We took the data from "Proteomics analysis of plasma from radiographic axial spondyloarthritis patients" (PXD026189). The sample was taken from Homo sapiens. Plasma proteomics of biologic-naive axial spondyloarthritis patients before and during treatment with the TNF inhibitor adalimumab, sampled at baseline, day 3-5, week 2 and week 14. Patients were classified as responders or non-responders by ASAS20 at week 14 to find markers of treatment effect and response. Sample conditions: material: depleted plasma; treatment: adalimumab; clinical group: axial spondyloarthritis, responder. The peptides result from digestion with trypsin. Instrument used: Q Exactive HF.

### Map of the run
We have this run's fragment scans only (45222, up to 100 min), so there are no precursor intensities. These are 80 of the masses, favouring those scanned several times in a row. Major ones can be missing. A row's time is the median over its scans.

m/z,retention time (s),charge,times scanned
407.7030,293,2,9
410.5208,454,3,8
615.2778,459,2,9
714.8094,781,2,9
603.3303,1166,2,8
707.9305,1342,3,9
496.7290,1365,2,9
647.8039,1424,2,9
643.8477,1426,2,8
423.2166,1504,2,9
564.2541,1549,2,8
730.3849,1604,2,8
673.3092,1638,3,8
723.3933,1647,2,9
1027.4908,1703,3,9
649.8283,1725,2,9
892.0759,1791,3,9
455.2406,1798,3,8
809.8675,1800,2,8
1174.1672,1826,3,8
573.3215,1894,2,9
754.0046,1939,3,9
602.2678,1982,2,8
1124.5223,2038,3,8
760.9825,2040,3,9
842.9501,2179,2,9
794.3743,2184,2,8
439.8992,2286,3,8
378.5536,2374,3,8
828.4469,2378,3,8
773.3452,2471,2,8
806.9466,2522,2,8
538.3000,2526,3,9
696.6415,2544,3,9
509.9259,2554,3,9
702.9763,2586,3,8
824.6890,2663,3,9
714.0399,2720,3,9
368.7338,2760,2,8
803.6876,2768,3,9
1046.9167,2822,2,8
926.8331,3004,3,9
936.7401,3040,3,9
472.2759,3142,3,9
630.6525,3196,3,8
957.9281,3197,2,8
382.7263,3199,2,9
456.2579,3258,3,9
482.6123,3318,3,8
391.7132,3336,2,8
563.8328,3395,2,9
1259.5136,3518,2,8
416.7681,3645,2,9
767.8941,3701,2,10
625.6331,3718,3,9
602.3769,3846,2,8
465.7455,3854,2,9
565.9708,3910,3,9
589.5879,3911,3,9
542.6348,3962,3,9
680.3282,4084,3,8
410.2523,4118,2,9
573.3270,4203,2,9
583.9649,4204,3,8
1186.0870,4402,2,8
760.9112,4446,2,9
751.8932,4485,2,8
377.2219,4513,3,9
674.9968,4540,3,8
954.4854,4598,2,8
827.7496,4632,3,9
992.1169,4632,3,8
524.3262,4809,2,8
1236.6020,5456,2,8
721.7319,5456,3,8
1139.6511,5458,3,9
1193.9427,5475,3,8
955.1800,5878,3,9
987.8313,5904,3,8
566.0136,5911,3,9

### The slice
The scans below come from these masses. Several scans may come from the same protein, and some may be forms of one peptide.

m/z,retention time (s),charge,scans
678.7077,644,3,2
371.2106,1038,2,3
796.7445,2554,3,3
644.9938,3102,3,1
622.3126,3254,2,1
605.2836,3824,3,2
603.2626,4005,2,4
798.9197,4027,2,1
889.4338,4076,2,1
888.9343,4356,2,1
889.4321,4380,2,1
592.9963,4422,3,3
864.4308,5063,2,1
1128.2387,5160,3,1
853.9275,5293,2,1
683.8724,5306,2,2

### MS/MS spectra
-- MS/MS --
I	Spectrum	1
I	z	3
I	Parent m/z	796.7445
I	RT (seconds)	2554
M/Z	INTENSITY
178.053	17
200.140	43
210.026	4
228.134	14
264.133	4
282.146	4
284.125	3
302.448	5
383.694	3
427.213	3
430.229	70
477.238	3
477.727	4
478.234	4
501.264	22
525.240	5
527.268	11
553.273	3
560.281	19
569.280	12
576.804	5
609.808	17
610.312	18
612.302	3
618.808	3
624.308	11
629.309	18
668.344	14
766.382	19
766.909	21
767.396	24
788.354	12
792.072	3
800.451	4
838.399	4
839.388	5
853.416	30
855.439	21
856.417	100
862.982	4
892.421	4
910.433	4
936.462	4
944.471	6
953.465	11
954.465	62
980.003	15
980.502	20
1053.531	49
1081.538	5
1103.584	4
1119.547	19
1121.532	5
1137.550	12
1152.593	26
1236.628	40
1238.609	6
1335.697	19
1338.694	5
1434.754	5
Leading candidate: NILDRQ(deam)DPPSVVVTSHQAPGEK (90%)
Protein: Zinc-alpha-2-glycoprotein (AZGP1, P25311)
Fragment assignments:
mz,ion
856.417,b(7)
430.229,y(4)
954.465,y(9)
1053.531,y(10)
200.140,a(2)
1236.628,b(11)
853.416,y(8)
1152.593,y(11)
501.264,y(5)
766.909,y(15)++
980.502,b(18)++ 13C
766.382,y(7)
1119.547,b(10)-H2O
1335.697,b(12)
560.281,b(10)-H2O++
610.312,b(11)-NH3++
609.808,b(11)-H2O++
980.003,b(18)++
668.344,b(12)++
228.134,b(2)
1137.550,b(10)
569.280,b(10)++
527.268,y(10)++
953.465,b(8)
944.471,b(17)++
1338.694,y(13)
1434.754,b(13)
576.804,y(11)++
839.388,b(7)-NH3
838.399,b(7)-H2O
264.133,internal PPS-H2O
936.462,y(9)-H2O
282.146,internal PPS
477.727,y(9)++
618.808,b(11)++
612.302,y(6)-NH3
284.125,internal PGE
383.694,y(7)++
427.213,y(8)++
477.238,b(8)++

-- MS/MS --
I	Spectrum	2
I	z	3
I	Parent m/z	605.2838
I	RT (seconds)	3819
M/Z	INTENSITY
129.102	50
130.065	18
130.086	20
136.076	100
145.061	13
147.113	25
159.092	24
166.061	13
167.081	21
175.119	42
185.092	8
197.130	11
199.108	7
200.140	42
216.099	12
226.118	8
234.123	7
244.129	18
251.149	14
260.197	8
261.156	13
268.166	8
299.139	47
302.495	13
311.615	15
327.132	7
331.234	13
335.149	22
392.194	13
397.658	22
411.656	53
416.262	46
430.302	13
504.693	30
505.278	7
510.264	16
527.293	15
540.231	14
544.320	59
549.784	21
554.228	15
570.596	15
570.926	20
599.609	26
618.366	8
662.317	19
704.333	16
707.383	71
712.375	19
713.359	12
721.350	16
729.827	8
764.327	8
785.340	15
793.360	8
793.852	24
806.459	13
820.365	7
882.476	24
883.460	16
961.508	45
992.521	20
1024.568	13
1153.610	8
Leading candidate: NLQNNAEWVYQGAIR with a potassium ion in place of a proton (+37.956 Da); the site is not settled (90%)
Protein: Apolipoprotein B-100 (APOB, P04114)
Fragment assignments:
mz,ion
136.076,imm Y
707.383,y(6)
544.320,y(5)
416.262,y(4)
200.140,a(2)
175.119,y(1)
599.609,prec-NH3+++
793.852,y(13)++
159.092,imm W
992.521,y(8)
527.293,y(5)-NH3
785.340,y(13)-NH3++
806.459,y(7)
729.827,y(12)++

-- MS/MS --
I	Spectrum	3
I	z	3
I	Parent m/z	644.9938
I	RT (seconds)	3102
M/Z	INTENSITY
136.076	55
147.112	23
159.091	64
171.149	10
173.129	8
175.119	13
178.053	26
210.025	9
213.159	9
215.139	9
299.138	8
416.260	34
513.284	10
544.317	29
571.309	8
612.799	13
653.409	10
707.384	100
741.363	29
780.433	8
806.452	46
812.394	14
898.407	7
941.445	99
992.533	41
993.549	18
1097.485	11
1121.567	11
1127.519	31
Leading candidate: RNLQ(deam)NNAEWVYQGAIR (40%); else RN(deam)LQNNAEWVYQGAIR (35%); else RNLQNN(deam)AEWVYQGAIR (10%); else RNLQN(deam)NAEWVYQGAIR (10%)
Protein: Apolipoprotein B-100 (APOB, P04114)
Fragment assignments for the leading candidate:
mz,ion
707.384,y(6)
941.445,b(8)
159.091,imm W
136.076,imm Y
806.452,y(7)
992.533,y(8)
416.260,y(4)
1127.519,b(9)
544.317,y(5)
741.363,b(6)
812.394,b(7)
175.119,y(1)
1121.567,y(9)
513.284,b(4)

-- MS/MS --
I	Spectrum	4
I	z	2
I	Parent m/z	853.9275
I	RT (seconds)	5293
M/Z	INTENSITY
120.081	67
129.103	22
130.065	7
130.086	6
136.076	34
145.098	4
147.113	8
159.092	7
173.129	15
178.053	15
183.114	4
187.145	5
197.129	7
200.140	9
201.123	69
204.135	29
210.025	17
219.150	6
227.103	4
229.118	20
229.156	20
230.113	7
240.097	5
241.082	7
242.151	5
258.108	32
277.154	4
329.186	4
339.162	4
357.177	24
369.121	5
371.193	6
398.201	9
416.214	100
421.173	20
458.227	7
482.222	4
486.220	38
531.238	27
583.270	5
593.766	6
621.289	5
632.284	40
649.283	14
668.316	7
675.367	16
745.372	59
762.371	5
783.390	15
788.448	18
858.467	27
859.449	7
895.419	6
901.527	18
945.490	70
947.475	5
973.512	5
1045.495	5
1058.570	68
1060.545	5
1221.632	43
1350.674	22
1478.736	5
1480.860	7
Leading candidate: N(deam)IQEYLSILTDPDGK (98%)
Protein: Apolipoprotein B-100 (APOB, P04114)
Fragment assignments:
mz,ion
416.214,y(4)
945.490,y(9)
201.123,a(2)
1058.570,y(10)
745.372,y(7)
1221.632,y(11)
632.284,y(6)
486.220,b(4)
136.076,imm Y
258.108,internal QE
204.135,y(2)
531.238,y(5)
357.177,b(3)
129.103,y(1)-H2O
1350.674,y(12)
421.173,internal QEY
229.118,b(2)
649.283,b(5)
398.201,y(4)-H2O
147.113,y(1)
230.113,internal QE-CO
458.227,a(4)
130.086,y(1)-NH3
371.193,internal IQE
762.371,b(6)
1478.736,y(13)
240.097,internal QE-H2O
242.151,internal IQ
621.289,a(5)
339.162,b(3)-H2O
277.154,internal YL
329.186,a(3)

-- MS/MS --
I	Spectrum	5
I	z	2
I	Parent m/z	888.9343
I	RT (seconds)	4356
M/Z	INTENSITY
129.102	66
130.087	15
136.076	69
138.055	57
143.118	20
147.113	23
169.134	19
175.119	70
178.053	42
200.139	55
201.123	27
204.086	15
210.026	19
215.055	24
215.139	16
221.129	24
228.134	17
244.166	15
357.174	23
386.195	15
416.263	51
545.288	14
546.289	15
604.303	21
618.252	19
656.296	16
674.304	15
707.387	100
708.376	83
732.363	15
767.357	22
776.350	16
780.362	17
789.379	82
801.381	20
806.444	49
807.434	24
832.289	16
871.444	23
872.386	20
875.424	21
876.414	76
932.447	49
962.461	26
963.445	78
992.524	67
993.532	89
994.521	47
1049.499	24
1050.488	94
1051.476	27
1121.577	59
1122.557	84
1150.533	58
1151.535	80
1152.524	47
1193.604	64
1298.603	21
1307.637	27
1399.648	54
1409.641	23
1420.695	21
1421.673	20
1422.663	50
Leading candidate: NLQNNAEWVYQ(deam)GAIR (45%); else NLQ(deam)NNAEWVYQGAIR (15%); else NLQNN(deam)AEWVYQGAIR (10%)
Protein: Apolipoprotein B-100 (APOB, P04114), if the peptide is right
Fragment assignments for the leading candidate:
mz,ion
993.532,y(8)
1122.557,y(9)
708.376,y(6)
175.119,y(1)
136.076,imm Y
1193.604,y(10)
200.139,a(2)
416.263,y(4)
1307.637,y(11)
807.434,y(7)
1421.673,y(12)
228.134,b(2)

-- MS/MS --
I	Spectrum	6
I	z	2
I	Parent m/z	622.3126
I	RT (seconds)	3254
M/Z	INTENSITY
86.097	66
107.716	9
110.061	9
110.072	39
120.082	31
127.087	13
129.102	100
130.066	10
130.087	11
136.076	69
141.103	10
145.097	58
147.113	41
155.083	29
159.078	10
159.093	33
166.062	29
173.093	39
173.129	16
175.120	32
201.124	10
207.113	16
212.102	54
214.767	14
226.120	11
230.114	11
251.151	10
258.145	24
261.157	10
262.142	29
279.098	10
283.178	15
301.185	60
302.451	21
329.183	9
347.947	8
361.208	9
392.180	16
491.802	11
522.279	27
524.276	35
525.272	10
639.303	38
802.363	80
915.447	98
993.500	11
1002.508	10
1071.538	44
Leading candidate: ATGVLYDYVN(deam)K (99%)
Protein: Apolipoprotein B-100 (APOB, P04114)
Fragment assignments:
mz,ion
129.102,y(1)-H2O
915.447,y(7)
802.363,y(6)
136.076,imm Y
86.097,imm L/I
301.185,a(4)
145.097,a(2)
212.102,b(3)-H2O
1071.538,y(9)
147.113,y(1)
173.093,b(2)
639.303,y(5)
524.276,y(4)
155.083,b(2)-H2O
262.142,y(2)
258.145,internal TGV
392.180,internal LYD
230.114,b(3)
130.087,y(1)-NH3
159.078,internal TG
279.098,internal YD
361.208,y(3)
329.183,b(4)

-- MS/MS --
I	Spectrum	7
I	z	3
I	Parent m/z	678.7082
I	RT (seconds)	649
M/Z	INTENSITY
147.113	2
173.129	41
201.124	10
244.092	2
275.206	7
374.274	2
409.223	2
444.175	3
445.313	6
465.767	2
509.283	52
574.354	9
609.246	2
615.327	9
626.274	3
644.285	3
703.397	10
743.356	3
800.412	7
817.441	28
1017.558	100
Leading candidate: no confident match

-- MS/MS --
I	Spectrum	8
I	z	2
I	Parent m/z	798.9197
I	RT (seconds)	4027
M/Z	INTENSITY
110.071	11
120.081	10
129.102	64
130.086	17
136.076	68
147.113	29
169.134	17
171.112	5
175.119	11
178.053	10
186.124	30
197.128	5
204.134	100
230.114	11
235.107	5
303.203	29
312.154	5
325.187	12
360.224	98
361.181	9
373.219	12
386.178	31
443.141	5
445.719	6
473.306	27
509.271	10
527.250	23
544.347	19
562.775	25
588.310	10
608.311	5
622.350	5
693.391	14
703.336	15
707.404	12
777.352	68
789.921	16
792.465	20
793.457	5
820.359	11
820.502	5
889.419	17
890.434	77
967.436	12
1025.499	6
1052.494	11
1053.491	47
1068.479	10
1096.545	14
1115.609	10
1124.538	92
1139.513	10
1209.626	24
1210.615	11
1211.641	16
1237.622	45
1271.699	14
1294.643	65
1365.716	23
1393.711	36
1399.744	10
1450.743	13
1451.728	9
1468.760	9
Leading candidate: RNDYLDIYAIGVGK (99%)
Protein: Complement C2 (C2, P06681)
Fragment assignments:
mz,ion
204.134,y(2)
360.224,y(4)
1124.538,b(9)
890.434,b(7)
777.352,b(6)
136.076,imm Y
1294.643,b(11)
129.102,y(1)-H2O
1053.491,b(8)
1237.622,b(10)
1393.711,b(12)
386.178,b(3)
186.124,y(2)-H2O
147.113,y(1)
303.203,y(3)
473.306,y(5)
562.775,b(9)++
1209.626,a(10)
527.250,b(8)++
1365.716,a(12)
544.347,y(6)
130.086,y(1)-NH3
789.921,prec-H2O++
1096.545,a(9)
1450.743,b(13)
707.404,y(7)
445.719,b(7)++
1025.499,a(8)
235.107,internal YA
820.502,y(8)
171.112,internal IG

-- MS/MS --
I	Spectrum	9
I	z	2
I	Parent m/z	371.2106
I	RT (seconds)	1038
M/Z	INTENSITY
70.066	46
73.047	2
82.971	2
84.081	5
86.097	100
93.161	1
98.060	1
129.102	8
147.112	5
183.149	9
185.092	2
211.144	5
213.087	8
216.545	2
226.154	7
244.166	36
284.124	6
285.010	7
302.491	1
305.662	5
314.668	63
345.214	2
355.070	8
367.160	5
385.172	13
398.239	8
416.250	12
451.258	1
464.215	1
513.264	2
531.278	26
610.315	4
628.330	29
Leading candidate: IPEASPK (90%)
Protein: Ninein (NIN, Q8N4C6)
Fragment assignments:
mz,ion
86.097,imm L/I
314.668,y(6)++
70.066,imm P
244.166,y(2)
628.330,y(6)
531.278,y(5)
385.172,internal PEAS
183.149,a(2)
129.102,y(1)-H2O
226.154,y(2)-H2O
305.662,y(6)-H2O++
211.144,b(2)
147.112,y(1)
84.081,imm K-NH3
610.315,y(6)-H2O
185.092,internal SP
513.264,y(5)-H2O

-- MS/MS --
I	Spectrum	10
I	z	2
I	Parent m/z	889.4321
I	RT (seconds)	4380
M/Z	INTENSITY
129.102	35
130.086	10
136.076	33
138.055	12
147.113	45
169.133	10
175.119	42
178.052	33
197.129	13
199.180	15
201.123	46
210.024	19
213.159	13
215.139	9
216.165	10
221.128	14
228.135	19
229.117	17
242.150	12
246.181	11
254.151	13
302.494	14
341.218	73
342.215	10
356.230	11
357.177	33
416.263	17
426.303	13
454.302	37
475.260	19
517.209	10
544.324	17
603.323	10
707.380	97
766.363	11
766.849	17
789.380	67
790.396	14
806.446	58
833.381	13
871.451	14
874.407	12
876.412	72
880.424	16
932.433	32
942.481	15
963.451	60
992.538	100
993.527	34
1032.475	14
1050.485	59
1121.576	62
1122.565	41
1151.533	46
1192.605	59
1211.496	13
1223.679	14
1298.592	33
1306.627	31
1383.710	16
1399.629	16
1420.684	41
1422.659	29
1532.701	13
Leading candidate: NLQ(deam)N(deam)NAEWVYQGAIR (25%); else NLQ(deam)NN(deam)AEWVYQGAIR (25%); else N(deam)LQN(deam)NAEWVYQGAIR (20%); else N(deam)LQNN(deam)AEWVYQGAIR (15%)
Protein: Apolipoprotein B-100 (APOB, P04114)
Fragment assignments for the leading candidate:
mz,ion
992.538,y(8)
707.380,y(6)
1121.576,y(9)
1192.605,y(10)
806.446,y(7)
175.119,y(1)
136.076,imm Y
357.177,b(3)
228.135,b(2)
544.324,y(5)
416.263,y(4)
766.849,y(13)-H2O++
880.424,prec-H2O++
1532.701,y(13)-H2O
242.150,internal GAI
342.215,y(3)-NH3

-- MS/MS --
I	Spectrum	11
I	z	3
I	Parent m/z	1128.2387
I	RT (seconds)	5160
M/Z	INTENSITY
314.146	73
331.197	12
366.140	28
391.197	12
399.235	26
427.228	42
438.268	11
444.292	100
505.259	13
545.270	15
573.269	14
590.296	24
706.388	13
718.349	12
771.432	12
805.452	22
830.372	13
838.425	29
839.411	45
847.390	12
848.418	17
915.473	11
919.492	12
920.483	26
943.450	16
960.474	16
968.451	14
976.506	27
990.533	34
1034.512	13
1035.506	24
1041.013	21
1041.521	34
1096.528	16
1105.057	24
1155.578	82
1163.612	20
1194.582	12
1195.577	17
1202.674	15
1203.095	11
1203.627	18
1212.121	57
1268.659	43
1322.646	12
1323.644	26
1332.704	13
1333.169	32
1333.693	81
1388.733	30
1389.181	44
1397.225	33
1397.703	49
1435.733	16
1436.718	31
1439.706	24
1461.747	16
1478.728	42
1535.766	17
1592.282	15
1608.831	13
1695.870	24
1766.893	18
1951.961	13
Leading candidate: AQNLYQELLTQEGQASFQGLKDN(deam)VFDGLVR (95%)
Protein: Apolipoprotein B-100 (APOB, P04114)
Fragment assignments:
mz,ion
444.292,y(4)
1155.578,y(21)++
1333.693,y(12)
314.146,b(3)
1212.121,y(22)++
1268.659,y(23)++
427.228,b(4)
1478.728,y(26)++
1041.521,y(19)++ 13C
1397.225,y(25)++
1333.169,y(24)++
976.506,y(18)++
920.483,y(8)
399.235,a(4)
1035.506,y(9)
1105.057,y(20)++
1695.870,y(15)
590.296,b(5)
805.452,y(7)
1041.013,y(19)++
1163.612,y(10)
1766.893,y(16)
1461.747,y(13)
943.450,b(8)-NH3
1096.528,y(20)-NH3++
960.474,b(8)
1592.282,y(28)++
573.269,b(5)-NH3
1951.961,y(18)
830.372,b(7)-NH3
1608.831,y(14)
706.388,y(6)
847.390,b(7)
718.349,b(6)
391.197,internal NLY
1203.095,y(22)-H2O++

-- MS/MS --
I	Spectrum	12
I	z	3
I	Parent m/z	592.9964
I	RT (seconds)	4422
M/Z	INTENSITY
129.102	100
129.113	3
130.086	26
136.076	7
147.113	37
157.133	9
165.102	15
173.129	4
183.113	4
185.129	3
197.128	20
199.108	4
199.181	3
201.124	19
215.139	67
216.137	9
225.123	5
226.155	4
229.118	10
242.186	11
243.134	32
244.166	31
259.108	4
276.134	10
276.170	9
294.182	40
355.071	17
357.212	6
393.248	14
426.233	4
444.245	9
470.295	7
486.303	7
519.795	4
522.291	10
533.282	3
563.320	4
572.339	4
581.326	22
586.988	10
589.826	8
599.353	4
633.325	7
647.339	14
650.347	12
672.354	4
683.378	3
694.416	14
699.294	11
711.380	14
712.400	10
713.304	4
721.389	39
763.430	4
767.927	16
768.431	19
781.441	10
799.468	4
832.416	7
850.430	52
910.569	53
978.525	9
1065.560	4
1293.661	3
Leading candidate: ELLKDLSKEAQEVFK (99%)
Protein: Apolipoprotein B-100 (APOB, P04114)
Fragment assignments:
mz,ion
129.102,y(1)-H2O
215.139,a(2)
850.430,y(7)
294.182,y(2)
721.389,y(6)
147.113,y(1)
243.134,b(2)
130.086,y(1)-NH3
581.326,b(5)-H2O
197.128,y(3)++
201.124,internal LS
768.431,y(13)++ 13C
767.927,y(13)++
694.416,b(6)-H2O
647.339,y(11)++
711.380,y(12)++
393.248,y(3)
650.347,y(5)
242.186,internal LK
522.291,y(4)
229.118,internal DL
586.988,prec-H2O+++
781.441,b(7)-H2O
978.525,y(8)
276.170,y(2)-H2O
444.245,internal KDLS
589.826,y(10)++
832.416,y(7)-H2O
633.325,y(5)-NH3
470.295,internal LLKD
357.212,internal LKD
225.123,b(2)-H2O
173.129,internal LS-CO
519.795,b(9)-H2O++
1065.560,y(9)
183.113,internal LS-H2O
533.282,y(9)++
1293.661,y(11)

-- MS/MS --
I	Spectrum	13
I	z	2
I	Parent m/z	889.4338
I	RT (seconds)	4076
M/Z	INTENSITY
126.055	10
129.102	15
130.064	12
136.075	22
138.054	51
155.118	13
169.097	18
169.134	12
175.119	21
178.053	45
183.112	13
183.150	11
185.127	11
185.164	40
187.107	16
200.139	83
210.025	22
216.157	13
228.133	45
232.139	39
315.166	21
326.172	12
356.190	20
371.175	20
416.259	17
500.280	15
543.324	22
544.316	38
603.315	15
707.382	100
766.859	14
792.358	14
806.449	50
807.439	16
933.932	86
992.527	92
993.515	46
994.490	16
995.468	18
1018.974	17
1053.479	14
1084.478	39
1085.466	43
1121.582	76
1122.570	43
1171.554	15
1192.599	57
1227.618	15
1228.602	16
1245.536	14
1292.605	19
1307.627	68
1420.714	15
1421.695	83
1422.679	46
Leading candidate: NLQNN(deam)AEWVYQGAIR isolated at M+1 (55%); else NLQN(deam)N(deam)AEWVYQGAIR (30%)
Protein: Apolipoprotein B-100 (APOB, P04114)
Fragment assignments for the leading candidate:
mz,ion
707.382,y(6)
992.527,y(8)
1421.695,y(12)
200.139,a(2)
1121.582,y(9)
1307.627,y(11)
1192.599,y(10)
806.449,y(7)
228.133,b(2)
544.316,y(5)
136.075,imm Y
175.119,y(1)
356.190,b(3)
416.259,y(4)
766.859,y(13)-NH3++
1053.479,b(9)-NH3
185.127,internal AI

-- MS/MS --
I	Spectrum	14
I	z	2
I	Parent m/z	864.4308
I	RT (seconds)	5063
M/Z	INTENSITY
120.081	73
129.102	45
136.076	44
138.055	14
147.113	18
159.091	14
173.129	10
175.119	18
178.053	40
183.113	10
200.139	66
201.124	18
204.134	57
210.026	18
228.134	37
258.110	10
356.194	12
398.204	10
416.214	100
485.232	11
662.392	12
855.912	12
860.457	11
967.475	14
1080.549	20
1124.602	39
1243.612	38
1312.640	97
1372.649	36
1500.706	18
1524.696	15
Against scan 4, this peptide measures about 21.01 Da heavier. The peaks in common include scan 4's y(1), y(2) and y(4).
Leading candidate: NIQEYLSILTDPDGK with a sodium ion in place of a proton (+21.982 Da) (unlocalised) (90%)
Protein: Apolipoprotein B-100 (APOB, P04114)
Fragment assignments:
mz,ion
416.214,y(4)
1312.640,b(11)
200.139,a(2)
204.134,y(2)
129.102,y(1)-H2O
136.076,imm Y
1243.612,y(11)
228.134,b(2)
1372.649,y(12)
1080.549,y(10)
147.113,y(1)
201.124,internal LS
1500.706,y(13)
1524.696,b(13)
967.475,y(9)
356.194,b(3)
855.912,prec-NH3++
485.232,b(4)
183.113,internal LS-H2O
398.204,y(4)-H2O
173.129,internal LS-CO
258.110,internal QE

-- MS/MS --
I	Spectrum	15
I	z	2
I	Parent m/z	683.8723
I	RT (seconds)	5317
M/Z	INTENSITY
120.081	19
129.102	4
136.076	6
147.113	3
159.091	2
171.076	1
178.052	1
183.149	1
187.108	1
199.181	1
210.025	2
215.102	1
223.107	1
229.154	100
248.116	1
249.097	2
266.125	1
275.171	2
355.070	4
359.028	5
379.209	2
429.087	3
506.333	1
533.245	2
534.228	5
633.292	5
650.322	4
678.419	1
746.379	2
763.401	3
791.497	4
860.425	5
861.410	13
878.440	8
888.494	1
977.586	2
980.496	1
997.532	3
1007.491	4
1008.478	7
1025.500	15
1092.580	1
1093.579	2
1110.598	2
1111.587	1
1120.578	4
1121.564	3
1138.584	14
Leading candidate: QHLGDVLN(deam)FLPL (99%)
Protein: Complement C2 (C2, P06681)
Fragment assignments:
mz,ion
229.154,y(2)
120.081,imm F
1025.500,b(9)
1138.584,b(10)
861.410,b(8)-NH3
878.440,b(8)
1008.478,b(9)-NH3
633.292,b(6)-NH3
534.228,b(5)-NH3
860.425,b(8)-H2O
1120.578,b(10)-H2O
650.322,b(6)
1007.491,b(9)-H2O
1121.564,b(10)-NH3
763.401,b(7)
533.245,b(5)-H2O
746.379,b(7)-NH3
249.097,b(2)-NH3
379.209,b(3)
1110.598,a(10)
215.102,internal DV
266.125,b(2)
187.108,internal DV-CO
248.116,b(2)-H2O

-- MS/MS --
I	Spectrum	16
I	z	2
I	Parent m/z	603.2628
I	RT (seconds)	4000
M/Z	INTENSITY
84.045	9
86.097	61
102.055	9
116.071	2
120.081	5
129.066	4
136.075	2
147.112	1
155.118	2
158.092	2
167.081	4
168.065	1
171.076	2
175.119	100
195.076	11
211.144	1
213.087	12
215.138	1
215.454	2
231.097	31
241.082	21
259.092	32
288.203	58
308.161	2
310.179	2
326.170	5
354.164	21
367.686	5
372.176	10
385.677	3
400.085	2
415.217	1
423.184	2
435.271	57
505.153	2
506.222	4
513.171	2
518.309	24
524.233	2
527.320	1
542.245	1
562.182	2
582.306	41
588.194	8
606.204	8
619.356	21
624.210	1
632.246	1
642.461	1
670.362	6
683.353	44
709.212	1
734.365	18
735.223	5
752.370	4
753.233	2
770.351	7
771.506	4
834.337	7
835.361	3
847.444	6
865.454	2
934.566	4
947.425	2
Leading candidate: EELC(triox)TM(ox)FIR (90%)
Protein: Apolipoprotein B-100 (APOB, P04114)
Fragment assignments:
mz,ion
175.119,y(1)
86.097,imm L/I
288.203,y(2)
435.271,y(3)
683.353,y(5)
582.306,y(4)
259.092,b(2)
231.097,a(2)
518.309,y(4)-CH4SO
619.356,y(5)-CH4SO
241.082,b(2)-H2O
354.164,b(3)-H2O
372.176,b(3)
102.055,a(1)
84.045,imm E-H2O
606.204,b(5)-H2O
770.351,y(6)-CH4SO
120.081,imm F
158.092,y(1)-NH3
400.085,internal C(triox)TM(ox)
513.171,internal LC(triox)TM(ox)
947.425,y(7)

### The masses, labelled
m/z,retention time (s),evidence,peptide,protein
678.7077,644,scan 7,not assigned,-
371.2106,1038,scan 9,IPEASPK,NIN
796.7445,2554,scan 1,NILDRQ(deam)DPPSVVVTSHQAPGEK,AZGP1
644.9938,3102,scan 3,RNLQ(deam)NNAEWVYQGAIR (site uncertain),APOB
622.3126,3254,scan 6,ATGVLYDYVN(deam)K,APOB
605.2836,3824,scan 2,NLQNNAEWVYQGAIR with a potassium ion in place of a proton (+37.956 Da); the site is not settled,APOB
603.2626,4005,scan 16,EELC(triox)TM(ox)FIR,APOB
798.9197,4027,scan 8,RNDYLDIYAIGVGK,C2
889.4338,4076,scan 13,NLQNN(deam)AEWVYQGAIR isolated at M+1 (uncertain),APOB
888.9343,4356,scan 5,NLQNNAEWVYQ(deam)GAIR (only a guess),"APOB, if the peptide is right"
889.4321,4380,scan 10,NLQ(deam)N(deam)NAEWVYQGAIR (site uncertain),APOB
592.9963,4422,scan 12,ELLKDLSKEAQEVFK,APOB
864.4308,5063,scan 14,NIQEYLSILTDPDGK + a sodium ion in place of a proton (+21.982 Da) (site open),APOB
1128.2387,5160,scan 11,AQNLYQELLTQEGQASFQGLKDN(deam)VFDGLVR,APOB
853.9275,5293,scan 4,N(deam)IQEYLSILTDPDGK,APOB
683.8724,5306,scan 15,QHLGDVLN(deam)FLPL,C2

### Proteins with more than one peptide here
- Scans 2, 3, 4, 6, 10, 11, 12, 13, 14 and 16: 7 peptides of Apolipoprotein B-100 (APOB, P04114). These scans cover residues 4077-4087, 4106-4121, 4148-4177, 4214-4222, 4271-4285 and 4447-4461 of its 4563 residues. Scan 5 may belong here too.
- Scans 8 and 15: 2 peptides of Complement C2 (C2, P06681). These scans cover residues 402-415 and 741-752 of its 752 residues.